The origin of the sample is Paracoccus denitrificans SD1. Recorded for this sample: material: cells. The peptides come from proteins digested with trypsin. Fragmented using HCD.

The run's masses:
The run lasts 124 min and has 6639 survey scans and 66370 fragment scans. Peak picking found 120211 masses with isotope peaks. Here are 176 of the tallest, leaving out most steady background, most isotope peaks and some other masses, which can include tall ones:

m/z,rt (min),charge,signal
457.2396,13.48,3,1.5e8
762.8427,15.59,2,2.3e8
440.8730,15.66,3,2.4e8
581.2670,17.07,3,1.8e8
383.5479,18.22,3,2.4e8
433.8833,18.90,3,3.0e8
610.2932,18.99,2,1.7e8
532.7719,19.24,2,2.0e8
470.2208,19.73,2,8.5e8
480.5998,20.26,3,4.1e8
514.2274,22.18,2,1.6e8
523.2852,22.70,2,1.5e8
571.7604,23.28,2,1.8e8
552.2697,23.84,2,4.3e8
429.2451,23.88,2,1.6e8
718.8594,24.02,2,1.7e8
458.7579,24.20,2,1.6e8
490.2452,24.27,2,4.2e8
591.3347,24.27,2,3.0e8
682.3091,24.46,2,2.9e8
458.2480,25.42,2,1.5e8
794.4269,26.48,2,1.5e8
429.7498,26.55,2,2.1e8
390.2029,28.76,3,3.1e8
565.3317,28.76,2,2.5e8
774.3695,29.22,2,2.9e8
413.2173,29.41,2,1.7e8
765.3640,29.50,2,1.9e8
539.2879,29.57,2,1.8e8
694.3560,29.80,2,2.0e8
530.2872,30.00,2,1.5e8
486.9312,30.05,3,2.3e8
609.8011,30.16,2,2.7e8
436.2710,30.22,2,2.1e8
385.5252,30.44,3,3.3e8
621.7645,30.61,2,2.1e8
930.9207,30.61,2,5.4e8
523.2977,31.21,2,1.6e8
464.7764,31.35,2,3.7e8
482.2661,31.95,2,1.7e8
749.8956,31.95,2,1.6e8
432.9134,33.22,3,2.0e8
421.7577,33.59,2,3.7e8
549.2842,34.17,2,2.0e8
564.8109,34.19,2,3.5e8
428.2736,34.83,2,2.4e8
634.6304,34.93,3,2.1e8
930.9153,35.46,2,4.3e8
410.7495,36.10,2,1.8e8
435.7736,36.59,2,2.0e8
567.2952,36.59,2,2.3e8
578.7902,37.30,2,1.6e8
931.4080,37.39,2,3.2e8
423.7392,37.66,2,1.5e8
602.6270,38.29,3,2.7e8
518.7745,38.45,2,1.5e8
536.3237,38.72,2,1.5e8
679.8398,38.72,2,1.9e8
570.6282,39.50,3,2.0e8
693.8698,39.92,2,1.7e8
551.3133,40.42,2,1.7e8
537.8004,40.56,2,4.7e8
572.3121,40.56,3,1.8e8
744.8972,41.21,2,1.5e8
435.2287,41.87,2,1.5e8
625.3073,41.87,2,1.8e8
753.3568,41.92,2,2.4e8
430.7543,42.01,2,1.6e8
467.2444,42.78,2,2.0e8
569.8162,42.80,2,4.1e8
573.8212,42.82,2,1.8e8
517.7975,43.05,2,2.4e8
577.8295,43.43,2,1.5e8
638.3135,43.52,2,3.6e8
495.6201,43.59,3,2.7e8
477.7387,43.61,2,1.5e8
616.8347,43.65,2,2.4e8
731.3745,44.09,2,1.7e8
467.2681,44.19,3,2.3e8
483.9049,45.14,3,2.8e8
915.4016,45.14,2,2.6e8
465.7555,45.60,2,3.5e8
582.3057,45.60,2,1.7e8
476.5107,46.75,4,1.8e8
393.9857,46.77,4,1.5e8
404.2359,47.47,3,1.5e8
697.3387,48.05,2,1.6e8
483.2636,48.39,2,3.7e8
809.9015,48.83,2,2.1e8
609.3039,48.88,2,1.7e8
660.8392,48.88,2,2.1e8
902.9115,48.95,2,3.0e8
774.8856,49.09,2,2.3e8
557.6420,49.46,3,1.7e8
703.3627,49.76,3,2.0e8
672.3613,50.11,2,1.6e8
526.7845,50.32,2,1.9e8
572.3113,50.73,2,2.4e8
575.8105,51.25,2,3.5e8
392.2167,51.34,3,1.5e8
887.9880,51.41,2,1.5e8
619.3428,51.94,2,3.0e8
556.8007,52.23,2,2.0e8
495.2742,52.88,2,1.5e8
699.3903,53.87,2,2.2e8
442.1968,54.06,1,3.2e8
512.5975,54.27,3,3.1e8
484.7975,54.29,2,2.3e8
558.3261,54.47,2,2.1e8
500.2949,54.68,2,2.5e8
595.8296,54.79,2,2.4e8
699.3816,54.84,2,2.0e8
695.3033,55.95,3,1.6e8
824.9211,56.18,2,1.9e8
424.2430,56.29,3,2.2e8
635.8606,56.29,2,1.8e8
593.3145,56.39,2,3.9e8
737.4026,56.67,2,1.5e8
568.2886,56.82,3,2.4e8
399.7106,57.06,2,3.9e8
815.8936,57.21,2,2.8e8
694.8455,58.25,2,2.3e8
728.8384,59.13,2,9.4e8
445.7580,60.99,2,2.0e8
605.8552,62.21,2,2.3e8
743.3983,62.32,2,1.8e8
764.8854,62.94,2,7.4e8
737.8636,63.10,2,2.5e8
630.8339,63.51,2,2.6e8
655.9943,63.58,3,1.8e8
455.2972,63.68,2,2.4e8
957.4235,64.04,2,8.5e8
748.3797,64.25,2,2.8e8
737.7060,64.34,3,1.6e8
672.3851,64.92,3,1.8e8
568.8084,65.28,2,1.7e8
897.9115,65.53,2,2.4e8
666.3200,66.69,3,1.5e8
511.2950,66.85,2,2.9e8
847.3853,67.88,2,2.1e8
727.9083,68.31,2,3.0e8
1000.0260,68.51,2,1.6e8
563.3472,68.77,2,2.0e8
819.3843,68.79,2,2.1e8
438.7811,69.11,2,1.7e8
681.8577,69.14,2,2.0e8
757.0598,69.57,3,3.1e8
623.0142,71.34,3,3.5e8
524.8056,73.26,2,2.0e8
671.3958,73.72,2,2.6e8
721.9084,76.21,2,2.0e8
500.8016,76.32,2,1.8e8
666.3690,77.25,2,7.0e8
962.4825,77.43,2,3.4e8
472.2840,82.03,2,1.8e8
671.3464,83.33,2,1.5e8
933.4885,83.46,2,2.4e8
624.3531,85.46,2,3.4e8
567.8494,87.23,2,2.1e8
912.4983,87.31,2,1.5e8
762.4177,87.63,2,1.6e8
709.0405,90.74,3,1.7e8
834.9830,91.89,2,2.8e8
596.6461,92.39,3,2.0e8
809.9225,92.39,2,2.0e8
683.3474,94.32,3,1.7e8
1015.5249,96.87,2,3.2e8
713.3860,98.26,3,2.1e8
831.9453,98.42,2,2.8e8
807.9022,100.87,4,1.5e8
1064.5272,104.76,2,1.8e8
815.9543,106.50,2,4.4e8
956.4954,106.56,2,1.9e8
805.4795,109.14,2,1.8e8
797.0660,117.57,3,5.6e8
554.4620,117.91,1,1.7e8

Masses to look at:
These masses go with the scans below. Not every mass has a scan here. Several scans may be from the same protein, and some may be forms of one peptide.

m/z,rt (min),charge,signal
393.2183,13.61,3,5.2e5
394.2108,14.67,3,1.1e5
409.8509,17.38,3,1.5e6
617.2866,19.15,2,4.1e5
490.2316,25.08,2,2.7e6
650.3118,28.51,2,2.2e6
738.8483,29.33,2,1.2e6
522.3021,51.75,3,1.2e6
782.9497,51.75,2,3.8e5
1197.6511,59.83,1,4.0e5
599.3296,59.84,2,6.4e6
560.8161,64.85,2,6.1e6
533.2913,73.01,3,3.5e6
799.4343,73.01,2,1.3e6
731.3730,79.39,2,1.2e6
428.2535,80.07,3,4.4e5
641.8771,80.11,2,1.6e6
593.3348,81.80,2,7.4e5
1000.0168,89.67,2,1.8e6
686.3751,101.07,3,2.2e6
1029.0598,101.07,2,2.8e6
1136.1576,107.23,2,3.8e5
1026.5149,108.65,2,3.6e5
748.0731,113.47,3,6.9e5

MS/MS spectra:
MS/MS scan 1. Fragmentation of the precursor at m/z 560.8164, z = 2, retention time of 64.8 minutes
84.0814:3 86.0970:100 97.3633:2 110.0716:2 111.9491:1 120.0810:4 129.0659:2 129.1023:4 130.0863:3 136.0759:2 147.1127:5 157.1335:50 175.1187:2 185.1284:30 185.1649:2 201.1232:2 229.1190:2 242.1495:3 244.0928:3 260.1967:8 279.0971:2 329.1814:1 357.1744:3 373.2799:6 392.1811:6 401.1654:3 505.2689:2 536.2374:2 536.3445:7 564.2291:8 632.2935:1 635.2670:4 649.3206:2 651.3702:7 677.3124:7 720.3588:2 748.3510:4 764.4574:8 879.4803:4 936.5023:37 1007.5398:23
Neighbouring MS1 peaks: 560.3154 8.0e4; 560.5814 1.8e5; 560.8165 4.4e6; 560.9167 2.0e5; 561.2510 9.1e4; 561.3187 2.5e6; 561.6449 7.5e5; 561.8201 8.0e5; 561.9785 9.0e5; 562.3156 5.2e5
Candidate peptides:
#1 LAGDIDYILK, 99%
Source protein: Transcriptional regulator, AsnC family (Pden_0653, A1AZS1)
Peaks accounted for:
- immonium K-NH3, 84.08
- immonium L/I, 86.10
- internal-AG, 129.07
- y1-H2O, 129.10
- y1-NH3, 130.09
- immonium Y, 136.08
- y1, 147.11
- a2, 157.13
- b2, 185.13
- internal-DI-CO, 201.12
- internal-DI, 229.12
- b3, 242.15
- internal-AGD, 244.09
- y2, 260.20
- internal-DY, 279.10
- a4, 329.18
- b4, 357.17
- y3, 373.28
- internal-IDY, 392.18
- internal-GDID, 401.17
- internal-IDYI, 505.27
- y4, 536.34
- y5, 651.37
- a7, 720.36
- b7, 748.35
- y6, 764.46
- y7, 879.48
- y8, 936.50
- y9, 1007.54

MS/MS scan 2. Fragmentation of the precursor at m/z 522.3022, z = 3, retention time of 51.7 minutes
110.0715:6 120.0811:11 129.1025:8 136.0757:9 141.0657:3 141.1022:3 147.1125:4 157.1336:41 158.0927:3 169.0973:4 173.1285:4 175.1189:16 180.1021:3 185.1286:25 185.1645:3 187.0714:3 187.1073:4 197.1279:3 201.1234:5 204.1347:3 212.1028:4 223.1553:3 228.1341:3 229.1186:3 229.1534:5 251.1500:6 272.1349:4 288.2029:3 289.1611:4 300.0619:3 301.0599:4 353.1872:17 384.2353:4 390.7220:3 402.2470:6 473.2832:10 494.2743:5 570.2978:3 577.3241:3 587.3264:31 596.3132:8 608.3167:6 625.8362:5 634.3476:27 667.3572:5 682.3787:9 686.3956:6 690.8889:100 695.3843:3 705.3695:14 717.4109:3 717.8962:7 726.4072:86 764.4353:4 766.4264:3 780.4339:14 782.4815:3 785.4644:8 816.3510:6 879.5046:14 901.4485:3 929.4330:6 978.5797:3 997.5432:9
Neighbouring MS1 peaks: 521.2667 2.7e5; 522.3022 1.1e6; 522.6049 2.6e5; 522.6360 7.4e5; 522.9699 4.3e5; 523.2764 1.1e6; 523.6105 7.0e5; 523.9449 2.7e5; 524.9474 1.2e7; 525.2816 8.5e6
Candidate peptides:
#1 LALNRPDVVNALNR, 99%
Source protein: Enoyl-CoA hydratase (Pden_3979, A1B951)
Peaks accounted for:
- a2, 157.13
- y1-NH3, 158.09
- y1, 175.12
- b2, 185.13
- internal-LN, 228.13
- y2-NH3, 272.13
- y2, 289.16
- y3-H2O, 384.24
- b7++, 390.72
- y3, 402.25
- y4, 473.28
- y5-NH3, 570.30
- y10++, 577.32
- y5, 587.33
- y11-NH3++, 625.84
- y11++, 634.35
- y12-NH3++, 682.38
- y6, 686.40
- y12++, 690.89
- y13-NH3++, 717.90
- y13++, 726.41
- b7, 780.43
- y7, 785.46
- b8, 879.50
- b9, 978.58
- y9, 997.54

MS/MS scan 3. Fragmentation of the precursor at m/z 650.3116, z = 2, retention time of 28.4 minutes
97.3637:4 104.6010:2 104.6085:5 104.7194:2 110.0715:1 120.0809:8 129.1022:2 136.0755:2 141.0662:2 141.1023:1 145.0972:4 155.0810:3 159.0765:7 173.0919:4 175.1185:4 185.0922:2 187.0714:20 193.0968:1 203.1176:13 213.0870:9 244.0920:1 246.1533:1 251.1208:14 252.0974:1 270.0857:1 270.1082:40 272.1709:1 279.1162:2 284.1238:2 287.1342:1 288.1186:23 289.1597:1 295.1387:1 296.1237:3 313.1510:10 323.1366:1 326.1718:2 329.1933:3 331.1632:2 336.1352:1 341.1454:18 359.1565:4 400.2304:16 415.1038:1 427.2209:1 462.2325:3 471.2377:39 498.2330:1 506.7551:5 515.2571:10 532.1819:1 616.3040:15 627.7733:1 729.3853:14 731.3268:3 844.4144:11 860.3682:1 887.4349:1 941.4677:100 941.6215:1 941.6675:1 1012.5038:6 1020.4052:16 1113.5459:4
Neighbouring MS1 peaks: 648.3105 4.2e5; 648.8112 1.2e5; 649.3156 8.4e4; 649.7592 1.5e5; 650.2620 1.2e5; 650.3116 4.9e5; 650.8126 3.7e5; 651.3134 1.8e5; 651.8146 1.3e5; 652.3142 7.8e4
Candidate peptides:
#1 GETAPDLTDAGPR, 99%
Source protein: Amidase (Pden_2671, A1B5G4)
Peaks accounted for:
- internal-TA-CO, 145.10
- internal-GP, 155.08
- a2, 159.08
- internal-TA, 173.09
- y1, 175.12
- internal-PD-CO, 185.09
- b2, 187.07
- internal-PD, 213.09
- internal-DAG, 244.09
- b3-H2O, 270.11
- y2, 272.17
- internal-APD, 284.12
- b3, 288.12
- internal-PDL, 326.17
- y3, 329.19
- a4, 331.16
- b4-H2O, 341.15
- b4, 359.16
- y4, 400.23
- internal-PDLT, 427.22
- y9-H2O++, 462.23
- y9++, 471.24
- y5-NH3, 498.23
- y10++, 506.76
- y5, 515.26
- y6, 616.30
- y7, 729.39
- y8, 844.41
- y9, 941.47
- y10, 1012.50
- y11, 1113.55

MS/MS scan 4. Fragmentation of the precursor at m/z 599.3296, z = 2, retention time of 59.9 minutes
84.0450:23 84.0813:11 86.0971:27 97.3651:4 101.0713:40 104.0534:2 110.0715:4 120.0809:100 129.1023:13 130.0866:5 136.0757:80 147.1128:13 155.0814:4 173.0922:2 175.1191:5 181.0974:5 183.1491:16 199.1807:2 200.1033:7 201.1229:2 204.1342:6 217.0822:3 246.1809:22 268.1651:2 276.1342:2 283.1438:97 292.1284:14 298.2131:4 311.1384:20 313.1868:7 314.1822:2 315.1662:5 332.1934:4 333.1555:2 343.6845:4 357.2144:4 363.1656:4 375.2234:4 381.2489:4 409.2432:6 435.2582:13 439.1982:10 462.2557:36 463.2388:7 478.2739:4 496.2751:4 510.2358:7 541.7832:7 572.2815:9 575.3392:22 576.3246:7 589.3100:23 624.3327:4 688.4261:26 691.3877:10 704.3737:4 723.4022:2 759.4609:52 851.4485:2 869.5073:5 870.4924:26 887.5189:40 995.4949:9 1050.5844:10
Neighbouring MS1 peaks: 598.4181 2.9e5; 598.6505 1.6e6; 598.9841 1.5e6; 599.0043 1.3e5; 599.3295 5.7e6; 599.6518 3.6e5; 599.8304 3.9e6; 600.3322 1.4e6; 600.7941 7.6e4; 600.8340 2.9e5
Candidate peptides:
#1 FYQALISEVK, 99%
Source protein: Transcriptional regulator, AsnC family (Pden_0653, A1AZS1)
Peaks accounted for:
- immonium E-H2O, 84.05
- immonium K-NH3, 84.08
- immonium L/I, 86.10
- immonium Q, 101.07
- immonium F, 120.08
- y1-H2O, 129.10
- y1-NH3, 130.09
- immonium Y, 136.08
- y1, 147.11
- internal-QA, 200.10
- internal-IS, 201.12
- internal-SE, 217.08
- y2, 246.18
- a2, 283.14
- internal-YQ, 292.13
- internal-ALI, 298.21
- b2, 311.14
- internal-QAL, 313.19
- y3-H2O, 357.21
- internal-YQA, 363.17
- y3, 375.22
- y8-H2O++, 435.26
- b3, 439.20
- y4, 462.26
- b4, 510.24
- y5, 575.34
- y6, 688.43
- y7, 759.46
- y8-H2O, 869.51
- y8-NH3, 870.49
- y8, 887.52
- y9, 1050.58

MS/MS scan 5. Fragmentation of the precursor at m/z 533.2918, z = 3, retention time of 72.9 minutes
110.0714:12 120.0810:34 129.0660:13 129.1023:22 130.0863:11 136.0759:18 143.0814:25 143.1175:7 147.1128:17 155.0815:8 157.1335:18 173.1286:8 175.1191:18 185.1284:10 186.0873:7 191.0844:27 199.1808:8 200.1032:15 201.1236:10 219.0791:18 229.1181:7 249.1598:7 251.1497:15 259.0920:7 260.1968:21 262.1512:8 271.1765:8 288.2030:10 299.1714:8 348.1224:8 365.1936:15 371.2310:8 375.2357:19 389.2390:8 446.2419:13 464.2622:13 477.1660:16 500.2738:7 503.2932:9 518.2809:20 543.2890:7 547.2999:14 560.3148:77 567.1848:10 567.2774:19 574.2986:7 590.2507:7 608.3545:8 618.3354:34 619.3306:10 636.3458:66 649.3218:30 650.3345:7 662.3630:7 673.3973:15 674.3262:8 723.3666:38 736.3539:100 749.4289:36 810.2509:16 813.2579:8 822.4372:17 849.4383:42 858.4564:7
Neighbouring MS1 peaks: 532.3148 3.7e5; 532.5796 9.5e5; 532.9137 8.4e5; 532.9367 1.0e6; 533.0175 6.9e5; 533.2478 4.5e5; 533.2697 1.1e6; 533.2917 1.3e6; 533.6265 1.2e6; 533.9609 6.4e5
Candidate peptides:
#1 IHNVTALLSMEELK, 99%
Source protein: Transcriptional regulator, AsnC family (Pden_0653, A1AZS1)
Peaks accounted for:
- immonium H, 110.07
- y1-H2O, 129.10
- y1-NH3, 130.09
- y1, 147.11
- internal-AL-CO, 157.13
- internal-VT-CO, 173.13
- internal-AL, 185.13
- internal-SM-CO, 191.08
- internal-VT, 201.12
- internal-SM, 219.08
- b2, 251.15
- internal-EE, 259.09
- y2, 260.20
- internal-SME, 348.12
- b3, 365.19
- y3-H2O, 371.23
- y3, 389.24
- b4, 464.26
- internal-SMEE, 477.17
- y4-H2O, 500.27
- y4, 518.28
- b5-H2O, 547.30
- a6, 608.35
- b6-H2O, 618.34
- b6, 636.35
- y5, 649.32
- y6, 736.35
- b7, 749.43
- y7, 849.44

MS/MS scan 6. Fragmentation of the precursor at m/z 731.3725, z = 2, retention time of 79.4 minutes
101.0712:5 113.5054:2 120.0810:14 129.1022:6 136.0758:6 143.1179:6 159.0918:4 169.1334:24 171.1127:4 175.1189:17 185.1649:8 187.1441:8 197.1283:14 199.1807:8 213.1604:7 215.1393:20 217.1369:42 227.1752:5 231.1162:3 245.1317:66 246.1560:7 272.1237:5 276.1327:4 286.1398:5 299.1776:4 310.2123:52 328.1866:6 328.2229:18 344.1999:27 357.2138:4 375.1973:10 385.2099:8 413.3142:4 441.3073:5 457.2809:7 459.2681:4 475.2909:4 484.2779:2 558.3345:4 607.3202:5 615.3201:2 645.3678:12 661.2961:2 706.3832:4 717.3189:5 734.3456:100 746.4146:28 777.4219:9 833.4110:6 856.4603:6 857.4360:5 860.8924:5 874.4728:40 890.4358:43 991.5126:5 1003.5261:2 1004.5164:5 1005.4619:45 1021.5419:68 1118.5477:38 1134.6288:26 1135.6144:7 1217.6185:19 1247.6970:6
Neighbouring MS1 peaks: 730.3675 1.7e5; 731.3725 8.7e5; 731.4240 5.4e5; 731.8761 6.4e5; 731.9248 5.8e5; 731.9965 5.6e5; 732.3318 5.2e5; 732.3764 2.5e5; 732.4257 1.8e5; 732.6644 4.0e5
Candidate peptides:
#1 LMVLDGVPFDEAR, 99%
Source protein: Amidase (Pden_2671, A1B5G4)
Peaks accounted for:
- immonium F, 120.08
- internal-VP-CO, 169.13
- y1, 175.12
- internal-VL-CO, 185.16
- internal-VP, 197.13
- internal-VL, 213.16
- a2, 217.14
- internal-MV, 231.12
- b2, 245.13
- y2, 246.16
- internal-DGV, 272.12
- internal-LDG, 286.14
- internal-VLD, 328.19
- b3, 344.20
- y3, 375.20
- internal-VLDG, 385.21
- b4, 457.28
- y6-NH3, 717.32
- y6, 734.35
- y7, 833.41
- y8, 890.44
- y9, 1005.46
- y10, 1118.55
- y11, 1217.62

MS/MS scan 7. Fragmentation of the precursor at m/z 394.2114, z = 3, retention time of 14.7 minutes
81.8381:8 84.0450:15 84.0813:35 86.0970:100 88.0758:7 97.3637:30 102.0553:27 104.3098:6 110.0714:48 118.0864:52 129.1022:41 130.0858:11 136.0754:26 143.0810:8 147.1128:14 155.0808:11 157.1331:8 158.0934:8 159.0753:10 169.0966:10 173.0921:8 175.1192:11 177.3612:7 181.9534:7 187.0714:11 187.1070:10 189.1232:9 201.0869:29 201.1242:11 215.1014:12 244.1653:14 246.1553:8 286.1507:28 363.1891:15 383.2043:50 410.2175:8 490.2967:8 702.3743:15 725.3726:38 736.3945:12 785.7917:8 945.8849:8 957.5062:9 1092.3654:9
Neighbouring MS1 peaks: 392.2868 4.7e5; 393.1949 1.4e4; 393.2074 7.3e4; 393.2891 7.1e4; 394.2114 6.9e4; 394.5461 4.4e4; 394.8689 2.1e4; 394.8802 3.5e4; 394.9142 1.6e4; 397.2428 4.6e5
Candidate peptides:
#1 AEAIAAHDRAR, 25%
Source protein: Amidase (Pden_2671, A1B5G4), if the peptide is right
Peaks accounted for:
- immonium E-H2O, 84.05
- immonium L/I, 86.10
- immonium E, 102.06
- immonium H, 110.07
- y1-NH3, 158.09
- a2, 173.09
- y1, 175.12
- b2, 201.09
- y2, 246.16
- y6++, 363.19
- y6, 725.37

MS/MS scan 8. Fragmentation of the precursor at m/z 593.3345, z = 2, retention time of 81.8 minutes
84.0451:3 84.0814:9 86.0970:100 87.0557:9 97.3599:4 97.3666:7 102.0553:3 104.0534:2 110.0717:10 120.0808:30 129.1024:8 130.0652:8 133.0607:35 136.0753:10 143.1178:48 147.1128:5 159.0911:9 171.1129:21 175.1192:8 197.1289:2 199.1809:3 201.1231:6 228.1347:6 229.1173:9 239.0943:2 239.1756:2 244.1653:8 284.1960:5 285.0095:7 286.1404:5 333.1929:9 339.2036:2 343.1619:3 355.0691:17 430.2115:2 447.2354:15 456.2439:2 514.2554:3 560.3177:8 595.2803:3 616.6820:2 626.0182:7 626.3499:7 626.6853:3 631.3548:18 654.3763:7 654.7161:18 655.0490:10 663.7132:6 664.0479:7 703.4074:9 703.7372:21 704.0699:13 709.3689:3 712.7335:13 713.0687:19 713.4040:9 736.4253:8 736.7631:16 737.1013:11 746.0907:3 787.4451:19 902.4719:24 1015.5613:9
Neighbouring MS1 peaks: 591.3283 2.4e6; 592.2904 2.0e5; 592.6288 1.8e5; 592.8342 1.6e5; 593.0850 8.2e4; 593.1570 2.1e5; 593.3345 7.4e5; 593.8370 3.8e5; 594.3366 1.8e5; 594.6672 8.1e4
Candidate peptides:
#1 GLLDGVAINWK, 99%
Source protein: Amidase (Pden_2671, A1B5G4)
Peaks accounted for:
- immonium K-NH3, 84.08
- immonium L/I, 86.10
- immonium N, 87.06
- y1-H2O, 129.10
- a2, 143.12
- y1, 147.11
- immonium W, 159.09
- b2, 171.11
- internal-LD-CO, 201.12
- internal-IN, 228.13
- internal-LD, 229.12
- b3, 284.20
- internal-LDG, 286.14
- y2, 333.19
- internal-DGVA, 343.16
- y3-NH3, 430.21
- y3, 447.24
- b5, 456.24
- y4, 560.32
- b7, 626.35
- y5, 631.35
- y6-NH3, 713.40
- y7, 787.45
- y8, 902.47
- y9, 1015.56

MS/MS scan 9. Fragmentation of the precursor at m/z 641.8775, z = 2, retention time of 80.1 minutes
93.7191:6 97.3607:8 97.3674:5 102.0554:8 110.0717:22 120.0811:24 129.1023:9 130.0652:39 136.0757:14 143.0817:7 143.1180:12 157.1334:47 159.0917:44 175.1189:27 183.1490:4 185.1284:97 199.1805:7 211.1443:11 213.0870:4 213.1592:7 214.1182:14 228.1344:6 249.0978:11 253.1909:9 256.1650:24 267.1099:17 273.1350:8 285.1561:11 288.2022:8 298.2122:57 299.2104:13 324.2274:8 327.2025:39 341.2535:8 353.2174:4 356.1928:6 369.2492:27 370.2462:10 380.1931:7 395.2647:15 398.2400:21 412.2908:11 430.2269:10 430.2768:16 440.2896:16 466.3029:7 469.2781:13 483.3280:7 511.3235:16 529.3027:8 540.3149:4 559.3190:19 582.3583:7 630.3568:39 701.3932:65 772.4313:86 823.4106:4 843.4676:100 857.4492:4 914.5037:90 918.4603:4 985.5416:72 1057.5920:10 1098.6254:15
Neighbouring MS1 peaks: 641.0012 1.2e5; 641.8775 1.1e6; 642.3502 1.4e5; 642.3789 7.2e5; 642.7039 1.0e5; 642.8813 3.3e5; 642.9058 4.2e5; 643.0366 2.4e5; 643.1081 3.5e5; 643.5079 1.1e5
Candidate peptides:
#1 ALLAAAAAAEAALR, 99%
Source protein: Amidase (Pden_2671, A1B5G4)
Peaks accounted for:
- immonium E, 102.06
- internal-AA, 143.08
- a2, 157.13
- y1, 175.12
- b2, 185.13
- internal-AAA, 214.12
- internal-LAA, 256.17
- internal-AAAA, 285.16
- y2, 288.20
- b3, 298.21
- internal-LAAA, 327.20
- a4, 341.25
- b4, 369.25
- a5, 412.29
- y4, 430.28
- b5, 440.29
- a6, 483.33
- b6, 511.32
- y5, 559.32
- b7, 582.36
- y6, 630.36
- y7, 701.39
- y8, 772.43
- y9, 843.47
- y10, 914.50
- y11, 985.54
- y12, 1098.63

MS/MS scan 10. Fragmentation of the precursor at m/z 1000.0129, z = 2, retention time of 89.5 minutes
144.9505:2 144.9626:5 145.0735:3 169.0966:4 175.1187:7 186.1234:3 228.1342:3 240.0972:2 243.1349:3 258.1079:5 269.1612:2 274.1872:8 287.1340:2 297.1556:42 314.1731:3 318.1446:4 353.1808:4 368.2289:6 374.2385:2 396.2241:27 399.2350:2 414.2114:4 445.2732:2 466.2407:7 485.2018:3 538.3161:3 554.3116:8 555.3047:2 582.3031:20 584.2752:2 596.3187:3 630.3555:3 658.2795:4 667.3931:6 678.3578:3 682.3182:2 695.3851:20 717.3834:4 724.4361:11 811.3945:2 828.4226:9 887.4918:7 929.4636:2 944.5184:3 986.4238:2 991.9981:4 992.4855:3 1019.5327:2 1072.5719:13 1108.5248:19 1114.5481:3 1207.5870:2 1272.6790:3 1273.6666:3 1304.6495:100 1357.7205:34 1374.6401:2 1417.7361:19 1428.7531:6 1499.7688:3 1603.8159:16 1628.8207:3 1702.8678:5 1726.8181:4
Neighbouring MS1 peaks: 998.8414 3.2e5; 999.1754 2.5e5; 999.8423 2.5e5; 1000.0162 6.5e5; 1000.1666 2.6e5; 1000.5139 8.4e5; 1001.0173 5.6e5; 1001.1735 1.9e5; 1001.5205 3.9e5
Candidate peptides:
#1 EQIEAAPELMYPPILER, 95%
Source protein: Amidase (Pden_2671, A1B5G4)
Peaks accounted for:
- y1, 175.12
- b2-H2O, 240.10
- b2, 258.11
- y2-NH3, 287.13
- b3-H2O, 353.18
- y3-H2O, 399.24
- y6, 724.44
- y7, 887.49
- y11, 1357.72
- y12, 1428.75
- y13, 1499.77
- y14, 1628.82
Probably mixed in: PAQVWLPVPSLETDYQR, charge 2, m/z 1000.02; its peaks: b2 169.10, b3 297.16, b4 396.22, y3 466.24, b5 582.30, y5 682.32, b6 695.39, y9 1108.52, y10 1207.59, y11 1304.65, y12 1417.74, y13 1603.82, y14 1702.87

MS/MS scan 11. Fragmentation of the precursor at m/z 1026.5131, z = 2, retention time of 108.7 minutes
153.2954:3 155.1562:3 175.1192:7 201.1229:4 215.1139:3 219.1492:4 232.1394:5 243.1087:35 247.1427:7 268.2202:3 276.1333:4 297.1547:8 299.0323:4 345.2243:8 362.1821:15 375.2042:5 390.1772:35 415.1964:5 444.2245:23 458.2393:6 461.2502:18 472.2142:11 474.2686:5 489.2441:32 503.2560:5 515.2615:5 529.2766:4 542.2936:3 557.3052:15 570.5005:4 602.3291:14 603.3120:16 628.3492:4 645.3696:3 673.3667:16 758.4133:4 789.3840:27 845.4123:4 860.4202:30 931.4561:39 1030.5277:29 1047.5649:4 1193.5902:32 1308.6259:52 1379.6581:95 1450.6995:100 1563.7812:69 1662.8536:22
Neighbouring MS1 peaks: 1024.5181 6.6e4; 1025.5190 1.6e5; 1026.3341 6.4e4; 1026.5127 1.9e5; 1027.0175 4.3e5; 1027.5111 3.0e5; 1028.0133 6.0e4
Candidate peptides:
#1 GGQFVLAADYVAAWEELGR, 99%
Source protein: Amidase (Pden_2671, A1B5G4)
Peaks accounted for:
- y1, 175.12
- a3, 215.11
- internal-FV-CO, 219.15
- y2, 232.14
- b3, 243.11
- internal-FV, 247.14
- internal-QF, 276.13
- y3, 345.22
- a4, 362.18
- internal-QFV, 375.20
- b4, 390.18
- a5, 461.25
- b5-NH3, 472.21
- y4, 474.27
- b5, 489.24
- b6, 602.33
- y5, 603.31
- a7, 645.37
- b7, 673.37
- y6, 789.38
- y7, 860.42
- y8, 931.46
- y9, 1030.53
- y10, 1193.59
- y11, 1308.63
- y12, 1379.66
- y13, 1450.70
- y14, 1563.78
- y15, 1662.85

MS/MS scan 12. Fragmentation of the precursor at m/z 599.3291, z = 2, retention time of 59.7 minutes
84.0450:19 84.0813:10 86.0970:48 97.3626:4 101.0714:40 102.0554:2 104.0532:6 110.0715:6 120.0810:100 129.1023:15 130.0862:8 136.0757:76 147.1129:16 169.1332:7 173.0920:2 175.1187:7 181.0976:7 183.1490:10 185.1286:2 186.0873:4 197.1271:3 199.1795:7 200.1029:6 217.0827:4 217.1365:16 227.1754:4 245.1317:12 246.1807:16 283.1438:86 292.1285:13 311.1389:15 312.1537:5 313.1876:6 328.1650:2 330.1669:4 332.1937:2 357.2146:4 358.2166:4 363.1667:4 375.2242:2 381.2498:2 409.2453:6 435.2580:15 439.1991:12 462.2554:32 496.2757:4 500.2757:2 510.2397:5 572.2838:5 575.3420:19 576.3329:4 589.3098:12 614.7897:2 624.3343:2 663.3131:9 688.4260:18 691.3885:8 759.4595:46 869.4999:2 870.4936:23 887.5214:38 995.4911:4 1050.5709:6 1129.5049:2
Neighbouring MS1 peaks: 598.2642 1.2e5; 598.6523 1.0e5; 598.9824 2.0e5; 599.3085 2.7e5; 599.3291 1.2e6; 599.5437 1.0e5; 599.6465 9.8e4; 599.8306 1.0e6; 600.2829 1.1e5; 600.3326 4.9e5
The same precursor as scan 4 and at about the same time. The peaks in common include scan 4's y2, y3, y4, y5, y6, y7, y8 and y9.
Candidate peptides:
#1 FYQALISEVK, 99%
Source protein: Transcriptional regulator, AsnC family (Pden_0653, A1AZS1)
Peaks accounted for:
- immonium E-H2O, 84.05
- immonium K-NH3, 84.08
- immonium L/I, 86.10
- immonium Q, 101.07
- immonium E, 102.06
- immonium F, 120.08
- y1-H2O, 129.10
- y1-NH3, 130.09
- immonium Y, 136.08
- y1, 147.11
- internal-AL, 185.13
- internal-LI-CO, 199.18
- internal-QA, 200.10
- internal-SE, 217.08
- internal-LI, 227.18
- y2, 246.18
- a2, 283.14
- internal-YQ, 292.13
- b2, 311.14
- internal-ISE-H2O, 312.15
- internal-QAL, 313.19
- internal-ISE, 330.17
- y3-H2O, 357.21
- internal-YQA, 363.17
- y3, 375.22
- y8-H2O++, 435.26
- b3, 439.20
- y4, 462.26
- b4, 510.24
- y5, 575.34
- y6, 688.43
- y7, 759.46
- y8-H2O, 869.50
- y8-NH3, 870.49
- y8, 887.52
- y9, 1050.57

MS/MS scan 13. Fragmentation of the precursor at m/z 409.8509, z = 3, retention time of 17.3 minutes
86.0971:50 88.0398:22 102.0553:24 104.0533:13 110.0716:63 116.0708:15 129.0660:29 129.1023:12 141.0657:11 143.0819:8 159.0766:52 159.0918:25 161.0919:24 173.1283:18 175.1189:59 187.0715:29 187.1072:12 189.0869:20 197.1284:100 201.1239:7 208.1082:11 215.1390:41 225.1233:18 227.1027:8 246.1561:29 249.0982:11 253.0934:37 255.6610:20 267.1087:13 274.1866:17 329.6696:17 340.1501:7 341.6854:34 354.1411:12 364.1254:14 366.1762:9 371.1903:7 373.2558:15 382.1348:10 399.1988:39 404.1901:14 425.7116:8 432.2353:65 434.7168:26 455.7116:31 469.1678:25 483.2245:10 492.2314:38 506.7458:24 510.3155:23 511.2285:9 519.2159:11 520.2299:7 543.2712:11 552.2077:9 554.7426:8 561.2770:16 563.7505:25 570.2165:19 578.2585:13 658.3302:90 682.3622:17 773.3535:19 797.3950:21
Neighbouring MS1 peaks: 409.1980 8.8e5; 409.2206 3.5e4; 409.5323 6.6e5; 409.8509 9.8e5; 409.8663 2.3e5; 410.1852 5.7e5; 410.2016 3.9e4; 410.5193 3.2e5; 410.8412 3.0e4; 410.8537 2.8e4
Candidate peptides:
#1 TSEHDPEWAR, 99%
Source protein: Transcriptional regulator, AsnC family (Pden_0653, A1AZS1)
Peaks accounted for:
- immonium D, 88.04
- immonium E, 102.06
- immonium H, 110.07
- immonium W, 159.09
- a2, 161.09
- y1, 175.12
- b2, 189.09
- y3-NH3++, 208.11
- y2, 246.16
- y5++, 329.67
- internal-SEH, 354.14
- internal-EHD-H2O, 364.13
- internal-EHD, 382.13
- y3, 432.24
- y7++, 455.71
- internal-SEHD, 469.17
- y8-H2O++, 511.23
- y8++, 520.23
- y4-H2O, 543.27
- b5-H2O, 552.21
- y9-H2O++, 554.74
- y4, 561.28
- y9++, 563.75
- b5, 570.22
- y5, 658.33
- y6, 773.35
Probably mixed in: EIDADGDHVVR, charge 3, m/z 409.20; its peaks: y2 274.19, y3 373.26, y4 510.32, y6 682.36, y7 797.40

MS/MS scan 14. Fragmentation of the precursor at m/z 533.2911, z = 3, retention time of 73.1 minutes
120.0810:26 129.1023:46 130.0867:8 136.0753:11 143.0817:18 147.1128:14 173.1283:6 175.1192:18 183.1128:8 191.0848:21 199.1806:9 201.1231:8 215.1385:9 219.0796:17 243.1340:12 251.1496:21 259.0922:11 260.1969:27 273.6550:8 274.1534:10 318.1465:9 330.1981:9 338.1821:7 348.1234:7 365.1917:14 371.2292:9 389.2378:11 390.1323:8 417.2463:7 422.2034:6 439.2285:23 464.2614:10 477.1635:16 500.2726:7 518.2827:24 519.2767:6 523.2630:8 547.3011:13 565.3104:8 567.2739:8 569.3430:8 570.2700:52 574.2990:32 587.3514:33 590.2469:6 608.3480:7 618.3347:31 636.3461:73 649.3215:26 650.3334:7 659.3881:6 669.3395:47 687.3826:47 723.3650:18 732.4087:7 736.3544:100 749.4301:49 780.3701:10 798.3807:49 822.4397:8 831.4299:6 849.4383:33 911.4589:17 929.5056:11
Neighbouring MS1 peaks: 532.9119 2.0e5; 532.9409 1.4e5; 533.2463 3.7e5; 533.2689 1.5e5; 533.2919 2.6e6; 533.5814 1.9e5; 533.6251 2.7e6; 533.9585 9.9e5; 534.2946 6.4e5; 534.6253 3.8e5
Same precursor as scan 5 and at about the same time. The peaks in common include that scan's b7, y1, y2, y3, y4, y5, y6 and y7.
Candidate peptides:
#1 IHNVTALLSMEELK, 99%
Source protein: Transcriptional regulator, AsnC family (Pden_0653, A1AZS1)
Peaks accounted for:
- y1-H2O, 129.10
- y1-NH3, 130.09
- y1, 147.11
- internal-VT-CO, 173.13
- internal-VT-H2O, 183.11
- internal-VT, 201.12
- internal-EL-CO, 215.14
- internal-EL, 243.13
- b2, 251.15
- internal-EE, 259.09
- y2, 260.20
- b5-H2O++, 274.15
- internal-SME, 348.12
- b3, 365.19
- y3-H2O, 371.23
- y3, 389.24
- internal-MEE, 390.13
- b4, 464.26
- internal-SMEE, 477.16
- y4-H2O, 500.27
- y4, 518.28
- b5-H2O, 547.30
- b5, 565.31
- a6, 608.35
- b6-H2O, 618.33
- b6, 636.35
- y5, 649.32
- b7-NH3, 732.41
- y6, 736.35
- b7, 749.43
- y7-H2O, 831.43
- y7, 849.44
Probably mixed in: SMVENLTVGVSEGFK, charge 3, m/z 532.94; its peaks: b2 219.08, b3 318.15, y5 567.27, y7 723.37, y8 822.44

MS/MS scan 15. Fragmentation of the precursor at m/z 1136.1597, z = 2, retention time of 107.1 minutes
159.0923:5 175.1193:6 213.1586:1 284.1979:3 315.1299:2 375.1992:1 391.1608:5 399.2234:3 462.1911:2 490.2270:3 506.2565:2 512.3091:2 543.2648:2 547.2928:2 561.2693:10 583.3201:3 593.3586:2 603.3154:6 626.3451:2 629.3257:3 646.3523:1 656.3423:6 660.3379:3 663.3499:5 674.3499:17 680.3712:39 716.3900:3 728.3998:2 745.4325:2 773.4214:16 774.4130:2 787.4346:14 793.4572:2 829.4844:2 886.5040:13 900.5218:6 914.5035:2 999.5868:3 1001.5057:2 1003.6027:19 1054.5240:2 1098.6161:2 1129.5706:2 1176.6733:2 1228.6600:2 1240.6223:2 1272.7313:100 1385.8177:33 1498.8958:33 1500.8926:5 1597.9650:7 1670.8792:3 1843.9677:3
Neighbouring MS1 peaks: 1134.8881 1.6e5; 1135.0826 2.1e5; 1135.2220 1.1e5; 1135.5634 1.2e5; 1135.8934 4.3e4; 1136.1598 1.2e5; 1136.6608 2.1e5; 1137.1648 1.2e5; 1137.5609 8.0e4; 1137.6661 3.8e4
Candidate peptides:
#1 LVAGFDAVILPTAPILPPPVDR, 99%
Source protein: Amidase (Pden_2671, A1B5G4)
Peaks accounted for:
- y1, 175.12
- b2, 213.16
- b3, 284.20
- internal-AGFD, 391.16
- internal-DAVI, 399.22
- y5, 583.32
- b6, 603.32
- a7, 646.35
- b7-H2O, 656.34
- y6-NH3, 663.35
- b7, 674.35
- y6, 680.37
- b8, 773.42
- y7, 793.46
- b9, 886.50
- b10, 999.59
- y9, 1003.60
- y12, 1272.73
- y13, 1385.82
- y14, 1498.90
- y15, 1597.97

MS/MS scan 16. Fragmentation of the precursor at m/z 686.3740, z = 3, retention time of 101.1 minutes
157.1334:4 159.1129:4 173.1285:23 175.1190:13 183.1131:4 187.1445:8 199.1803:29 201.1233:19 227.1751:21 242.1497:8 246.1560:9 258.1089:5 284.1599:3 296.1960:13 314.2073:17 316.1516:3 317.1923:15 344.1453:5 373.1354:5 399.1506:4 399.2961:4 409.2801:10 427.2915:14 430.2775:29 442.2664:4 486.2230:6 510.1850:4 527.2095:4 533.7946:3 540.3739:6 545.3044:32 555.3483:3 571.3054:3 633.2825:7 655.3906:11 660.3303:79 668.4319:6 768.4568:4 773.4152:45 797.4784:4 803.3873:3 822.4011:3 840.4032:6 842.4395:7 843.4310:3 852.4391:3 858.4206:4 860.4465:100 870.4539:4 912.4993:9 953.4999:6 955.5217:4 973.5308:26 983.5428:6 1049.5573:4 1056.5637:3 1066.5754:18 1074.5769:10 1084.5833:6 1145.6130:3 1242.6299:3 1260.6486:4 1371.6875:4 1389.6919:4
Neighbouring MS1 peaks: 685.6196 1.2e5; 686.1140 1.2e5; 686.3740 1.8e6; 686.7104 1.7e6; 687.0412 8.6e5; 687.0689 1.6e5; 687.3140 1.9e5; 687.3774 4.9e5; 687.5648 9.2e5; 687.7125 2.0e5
Candidate peptides:
#1 ILSLLQEDATLSLDDIAAR, 99%
Source protein: Transcriptional regulator, AsnC family (Pden_0653, A1AZS1)
Peaks accounted for:
- internal-LS-CO, 173.13
- y1, 175.12
- internal-LS-H2O, 183.11
- a2, 199.18
- internal-LS, 201.12
- b2, 227.18
- internal-LQ, 242.15
- y2, 246.16
- internal-QE, 258.11
- b3-H2O, 296.20
- b3, 314.21
- internal-SLD, 316.15
- y3, 317.19
- internal-LDD, 344.15
- internal-QED, 373.14
- a4, 399.30
- b4-H2O, 409.28
- b4, 427.29
- y4, 430.28
- internal-SLLQ, 442.27
- internal-LQED, 486.22
- b5, 540.37
- y5, 545.30
- y6, 660.33
- b6, 668.43
- y7, 773.42
- b7, 797.48
- y8-H2O, 842.44
- y8, 860.45
- b8, 912.50
- y9-H2O, 955.52
- y9, 973.53
- b9, 983.54
- y10-H2O, 1056.56
- b10-H2O, 1066.58
- y10, 1074.58
- b10, 1084.58
- y11, 1145.61
- y12-H2O, 1242.63
- y12, 1260.65
- y13, 1389.69

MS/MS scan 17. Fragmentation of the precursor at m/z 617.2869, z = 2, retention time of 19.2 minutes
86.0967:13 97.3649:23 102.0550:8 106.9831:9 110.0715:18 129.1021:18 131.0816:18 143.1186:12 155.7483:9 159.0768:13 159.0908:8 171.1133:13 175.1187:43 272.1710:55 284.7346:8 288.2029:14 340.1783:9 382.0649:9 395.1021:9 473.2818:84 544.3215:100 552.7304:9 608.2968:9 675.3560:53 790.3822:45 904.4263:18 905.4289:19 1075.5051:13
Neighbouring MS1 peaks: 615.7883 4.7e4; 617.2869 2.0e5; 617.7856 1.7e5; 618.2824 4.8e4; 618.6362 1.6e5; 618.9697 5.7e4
Candidate peptides:
#1 ASGNNDMAGQLR, 99%
Source protein: Enoyl-CoA hydratase (Pden_3979, A1B951)
Peaks accounted for:
- immonium L/I, 86.10
- a2, 131.08
- b2, 159.08
- y1, 175.12
- y2, 288.20
- y4, 473.28
- y5, 544.32
- y6, 675.36
- y7, 790.38
- y8, 904.43
- y8 13C, 905.43
- y10, 1075.51

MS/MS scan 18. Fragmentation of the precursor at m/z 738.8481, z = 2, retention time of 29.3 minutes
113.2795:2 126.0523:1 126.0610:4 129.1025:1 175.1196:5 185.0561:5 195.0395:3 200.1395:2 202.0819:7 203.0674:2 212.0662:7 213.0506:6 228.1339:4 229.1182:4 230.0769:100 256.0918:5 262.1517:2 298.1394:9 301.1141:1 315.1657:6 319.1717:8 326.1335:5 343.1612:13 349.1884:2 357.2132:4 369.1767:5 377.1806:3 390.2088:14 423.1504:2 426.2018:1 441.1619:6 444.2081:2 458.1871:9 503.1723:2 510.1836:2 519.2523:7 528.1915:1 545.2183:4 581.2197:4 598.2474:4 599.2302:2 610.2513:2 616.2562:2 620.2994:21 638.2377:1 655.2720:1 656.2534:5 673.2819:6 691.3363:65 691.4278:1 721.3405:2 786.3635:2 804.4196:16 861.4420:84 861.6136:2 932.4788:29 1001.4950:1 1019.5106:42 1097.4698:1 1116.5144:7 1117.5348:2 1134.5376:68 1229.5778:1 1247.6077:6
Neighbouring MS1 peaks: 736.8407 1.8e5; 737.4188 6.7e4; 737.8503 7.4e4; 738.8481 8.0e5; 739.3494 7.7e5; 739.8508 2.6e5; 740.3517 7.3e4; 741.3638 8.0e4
Candidate peptides:
#1 DNIDSAGIATEAGSR, 99%
Source protein: Amidase (Pden_2671, A1B5G4)
Peaks accounted for:
- y1, 175.12
- internal-DS-H2O, 185.06
- internal-NI-CO, 200.14
- a2, 202.08
- internal-DS, 203.07
- b2-H2O, 212.07
- b2-NH3, 213.05
- internal-NI, 228.13
- internal-ID, 229.12
- b2, 230.08
- y2, 262.15
- a3, 315.17
- y3, 319.17
- b3-NH3, 326.13
- b3, 343.16
- y4, 390.21
- b4-NH3, 441.16
- b4, 458.19
- y5, 519.25
- b5-NH3, 528.19
- b5, 545.22
- b6-H2O, 598.25
- b6-NH3, 599.23
- b6, 616.26
- y6, 620.30
- b7-H2O, 655.27
- b7-NH3, 656.25
- b7, 673.28
- y7, 691.34
- b8, 786.36
- y8, 804.42
- y9, 861.44
- y10, 932.48
- y11-H2O, 1001.50
- y11, 1019.51
- y12, 1134.54

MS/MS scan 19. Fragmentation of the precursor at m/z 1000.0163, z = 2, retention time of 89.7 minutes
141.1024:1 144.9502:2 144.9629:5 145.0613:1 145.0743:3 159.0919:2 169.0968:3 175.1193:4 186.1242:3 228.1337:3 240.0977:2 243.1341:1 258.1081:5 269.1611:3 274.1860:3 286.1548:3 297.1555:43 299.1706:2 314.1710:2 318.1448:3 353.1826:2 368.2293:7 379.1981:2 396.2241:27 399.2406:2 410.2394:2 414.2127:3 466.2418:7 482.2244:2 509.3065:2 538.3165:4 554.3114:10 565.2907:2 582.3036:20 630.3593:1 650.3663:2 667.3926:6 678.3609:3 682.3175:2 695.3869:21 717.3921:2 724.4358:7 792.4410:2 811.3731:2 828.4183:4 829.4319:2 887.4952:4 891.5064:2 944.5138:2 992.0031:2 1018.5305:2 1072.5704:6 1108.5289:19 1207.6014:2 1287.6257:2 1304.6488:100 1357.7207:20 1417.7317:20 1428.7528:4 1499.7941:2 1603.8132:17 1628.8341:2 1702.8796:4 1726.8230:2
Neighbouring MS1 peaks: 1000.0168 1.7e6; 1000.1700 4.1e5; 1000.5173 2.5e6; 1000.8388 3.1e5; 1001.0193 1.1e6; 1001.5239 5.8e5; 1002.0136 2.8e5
Candidate peptides:
#1 PAQVWLPVPSLETDYQR, 90%
Peaks accounted for:
- a2, 141.10
- immonium W, 159.09
- b2, 169.10
- y1, 175.12
- internal-QV, 228.13
- internal-LE, 243.13
- a3, 269.16
- y2-NH3, 286.15
- b3, 297.16
- internal-AQV, 299.17
- a4, 368.23
- b4-NH3, 379.20
- b4, 396.22
- internal-VWL, 399.24
- internal-QVW, 414.21
- y3, 466.24
- a5, 554.31
- b5, 582.30
- a6, 667.39
- b6-NH3, 678.36
- y5, 682.32
- b6, 695.39
- b7, 792.44
- b8, 891.51
- y9, 1108.53
- y10, 1207.60
- y11-NH3, 1287.63
- y11, 1304.65
- y12, 1417.73
- y13, 1603.81
- y14, 1702.88

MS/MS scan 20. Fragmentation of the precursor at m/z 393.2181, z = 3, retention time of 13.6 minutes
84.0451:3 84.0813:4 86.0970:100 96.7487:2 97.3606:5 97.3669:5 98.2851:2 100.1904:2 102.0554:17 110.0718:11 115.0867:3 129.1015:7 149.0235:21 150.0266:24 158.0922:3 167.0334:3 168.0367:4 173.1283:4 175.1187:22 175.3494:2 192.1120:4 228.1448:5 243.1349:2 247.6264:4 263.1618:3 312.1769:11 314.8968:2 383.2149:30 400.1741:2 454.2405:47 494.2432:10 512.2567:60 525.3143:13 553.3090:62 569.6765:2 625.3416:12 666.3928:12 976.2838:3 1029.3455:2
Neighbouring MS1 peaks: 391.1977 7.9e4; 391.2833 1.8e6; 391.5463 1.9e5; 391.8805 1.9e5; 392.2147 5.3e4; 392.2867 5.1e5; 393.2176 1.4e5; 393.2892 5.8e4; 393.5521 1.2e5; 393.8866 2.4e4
Candidate peptides:
#1 ARPEVIEAHR, 99%
Source protein: Transcriptional regulator, AsnC family (Pden_0653, A1AZS1)
Peaks accounted for:
- immonium E-H2O, 84.05
- immonium L/I, 86.10
- immonium E, 102.06
- immonium H, 110.07
- y1-NH3, 158.09
- y1, 175.12
- y3++, 192.11
- b2, 228.14
- internal-IE, 243.13
- y4-H2O++, 247.63
- y2, 312.18
- y3, 383.21
- b4, 454.24
- y4-H2O, 494.24
- y4, 512.26
- a5, 525.31
- b5, 553.31
- y5, 625.34
- b6, 666.39

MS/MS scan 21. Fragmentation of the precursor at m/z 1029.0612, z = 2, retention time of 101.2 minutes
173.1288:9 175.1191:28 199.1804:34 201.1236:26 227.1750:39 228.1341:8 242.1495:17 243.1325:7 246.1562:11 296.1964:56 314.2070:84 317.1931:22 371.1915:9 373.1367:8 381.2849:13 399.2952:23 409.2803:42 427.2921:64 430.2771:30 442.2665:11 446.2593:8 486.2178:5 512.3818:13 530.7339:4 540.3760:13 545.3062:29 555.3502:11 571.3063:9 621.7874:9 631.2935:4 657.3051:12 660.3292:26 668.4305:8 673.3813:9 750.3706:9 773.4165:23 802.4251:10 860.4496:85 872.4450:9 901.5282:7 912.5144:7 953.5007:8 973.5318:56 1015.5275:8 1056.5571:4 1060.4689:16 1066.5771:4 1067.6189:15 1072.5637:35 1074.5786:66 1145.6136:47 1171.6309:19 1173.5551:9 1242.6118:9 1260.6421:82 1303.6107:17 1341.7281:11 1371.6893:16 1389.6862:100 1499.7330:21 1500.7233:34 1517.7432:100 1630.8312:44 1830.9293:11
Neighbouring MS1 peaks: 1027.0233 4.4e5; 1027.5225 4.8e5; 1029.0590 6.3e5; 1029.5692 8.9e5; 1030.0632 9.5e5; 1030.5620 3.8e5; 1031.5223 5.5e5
Same neutral mass as scan 16, in a different charge state and at about the same time. Shared peaks include scan 16's y6, y7, y8, y9, y10, y11, y12 and y13.
Candidate peptides:
#1 ILSLLQEDATLSLDDIAAR, 99%
Source protein: Transcriptional regulator, AsnC family (Pden_0653, A1AZS1)
Peaks accounted for:
- internal-LS-CO, 173.13
- y1, 175.12
- a2, 199.18
- internal-LS, 201.12
- b2, 227.18
- internal-LQ, 242.15
- y2, 246.16
- b3-H2O, 296.20
- b3, 314.21
- y3, 317.19
- internal-LQE, 371.19
- internal-QED, 373.14
- a4, 399.30
- b4-H2O, 409.28
- b4, 427.29
- y4, 430.28
- internal-SLLQ, 442.27
- internal-LQED, 486.22
- a5, 512.38
- b5, 540.38
- y5, 545.31
- y6, 660.33
- b6, 668.43
- y14-H2O++, 750.37
- y7, 773.42
- y8, 860.45
- y9, 973.53
- y10-H2O, 1056.56
- b10-H2O, 1066.58
- y10, 1074.58
- y11, 1145.61
- y12, 1260.64
- y13, 1389.69
- y14-H2O, 1499.73
- y14-NH3, 1500.72
- y14, 1517.74
- y15, 1630.83
- y17, 1830.93

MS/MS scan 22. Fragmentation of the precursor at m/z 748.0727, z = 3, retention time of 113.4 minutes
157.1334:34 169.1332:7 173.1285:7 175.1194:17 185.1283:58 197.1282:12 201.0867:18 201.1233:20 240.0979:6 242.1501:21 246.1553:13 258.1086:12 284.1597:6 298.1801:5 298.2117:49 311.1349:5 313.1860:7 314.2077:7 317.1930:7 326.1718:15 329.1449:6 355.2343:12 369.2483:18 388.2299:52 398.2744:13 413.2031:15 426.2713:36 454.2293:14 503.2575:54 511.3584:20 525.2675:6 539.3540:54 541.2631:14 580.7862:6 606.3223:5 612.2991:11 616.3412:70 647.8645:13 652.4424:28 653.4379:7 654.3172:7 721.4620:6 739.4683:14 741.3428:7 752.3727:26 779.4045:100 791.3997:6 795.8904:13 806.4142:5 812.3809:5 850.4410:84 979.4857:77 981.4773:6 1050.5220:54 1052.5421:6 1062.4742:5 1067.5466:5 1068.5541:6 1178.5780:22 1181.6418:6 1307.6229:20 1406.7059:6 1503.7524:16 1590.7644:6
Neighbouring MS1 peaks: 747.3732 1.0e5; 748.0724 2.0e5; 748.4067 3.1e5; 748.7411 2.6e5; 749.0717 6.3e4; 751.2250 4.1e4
Candidate peptides:
#1 AILAGLISPVEQAEAYLDAAAR, 99%
Source protein: Amidase (Pden_2671, A1B5G4)
Peaks accounted for:
- a2, 157.13
- internal-PV-CO, 169.13
- internal-IS-CO, 173.13
- y1, 175.12
- b2, 185.13
- internal-PV, 197.13
- internal-AE, 201.09
- internal-IS, 201.12
- internal-EQ-H2O, 240.10
- internal-LAG, 242.15
- y2, 246.16
- internal-EQ, 258.11
- internal-SPV, 284.16
- b3, 298.21
- internal-EQA-H2O, 311.13
- internal-LIS, 314.21
- y3, 317.19
- internal-PVE, 326.17
- internal-EQA, 329.14
- internal-ILAG, 355.23
- b4, 369.25
- y4, 388.23
- a5, 398.27
- internal-SPVE, 413.20
- b5, 426.27
- internal-PVEQ, 454.23
- y5, 503.26
- a6, 511.36
- internal-PVEQA, 525.27
- b6, 539.35
- y11-H2O++, 580.79
- y6, 616.34
- b7, 652.44
- y12++, 654.32
- b8-H2O, 721.46
- b8, 739.47
- y14++, 752.37
- y7, 779.40
- y15++, 795.89
- y8, 850.44
- y9, 979.49
- y10, 1050.52
- y11, 1178.58
- y12, 1307.62
- y14, 1503.75
- y15, 1590.76

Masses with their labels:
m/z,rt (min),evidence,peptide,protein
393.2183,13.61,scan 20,ARPEVIEAHR,"Transcriptional regulator, AsnC family (A1AZS1)"
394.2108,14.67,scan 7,AEAIAAHDRAR (only a guess),"Amidase (A1B5G4), if the peptide is right"
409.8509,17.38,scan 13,TSEHDPEWAR,"Transcriptional regulator, AsnC family (A1AZS1)"
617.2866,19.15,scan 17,ASGNNDMAGQLR,Enoyl-CoA hydratase (A1B951)
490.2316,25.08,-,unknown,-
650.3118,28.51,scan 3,GETAPDLTDAGPR,Amidase (A1B5G4)
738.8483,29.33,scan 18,DNIDSAGIATEAGSR,Amidase (A1B5G4)
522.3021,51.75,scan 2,LALNRPDVVNALNR,Enoyl-CoA hydratase (A1B951)
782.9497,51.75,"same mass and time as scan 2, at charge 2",LALNRPDVVNALNR,Enoyl-CoA hydratase (A1B951)
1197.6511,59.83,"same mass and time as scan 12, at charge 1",FYQALISEVK,"Transcriptional regulator, AsnC family (A1AZS1)"
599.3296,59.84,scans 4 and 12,FYQALISEVK,"Transcriptional regulator, AsnC family (A1AZS1)"
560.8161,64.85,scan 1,LAGDIDYILK,"Transcriptional regulator, AsnC family (A1AZS1)"
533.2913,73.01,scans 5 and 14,IHNVTALLSMEELK,"Transcriptional regulator, AsnC family (A1AZS1)"
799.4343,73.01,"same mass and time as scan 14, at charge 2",IHNVTALLSMEELK,"Transcriptional regulator, AsnC family (A1AZS1)"
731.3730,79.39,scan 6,LMVLDGVPFDEAR,Amidase (A1B5G4)
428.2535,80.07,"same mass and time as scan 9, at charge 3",ALLAAAAAAEAALR,Amidase (A1B5G4)
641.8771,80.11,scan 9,ALLAAAAAAEAALR,Amidase (A1B5G4)
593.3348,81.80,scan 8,GLLDGVAINWK,Amidase (A1B5G4)
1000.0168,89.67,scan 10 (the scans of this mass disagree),EQIEAAPELMYPPILER,Amidase (A1B5G4)
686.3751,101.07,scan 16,ILSLLQEDATLSLDDIAAR,"Transcriptional regulator, AsnC family (A1AZS1)"
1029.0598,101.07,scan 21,ILSLLQEDATLSLDDIAAR,"Transcriptional regulator, AsnC family (A1AZS1)"
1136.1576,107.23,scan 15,LVAGFDAVILPTAPILPPPVDR,Amidase (A1B5G4)
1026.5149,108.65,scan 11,GGQFVLAADYVAAWEELGR,Amidase (A1B5G4)
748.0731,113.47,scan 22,AILAGLISPVEQAEAYLDAAAR,Amidase (A1B5G4)

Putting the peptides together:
- Scans 1, 4, 5, 12, 13, 14, 16, 20 and 21: 6 peptides of Transcriptional regulator, AsnC family (Pden_0653, A1AZS1). These scans cover residues 18-36, 81-90, 98-117 and 129-152 of its 160 residues.
- Scans 2 and 17: 2 peptides of Enoyl-CoA hydratase (Pden_3979, A1B951). These scans cover residues 17-30 and 212-223 of its 256 residues.
- Scans 3, 6, 8, 9, 10, 11, 15, 18 and 22: 9 peptides of Amidase (Pden_2671, A1B5G4). These scans cover residues 14-35, 69-94, 232-244, 248-260, 310-326, 329-347, 355-376 and 428-441 of its 441 residues. Scan 7 may belong here too.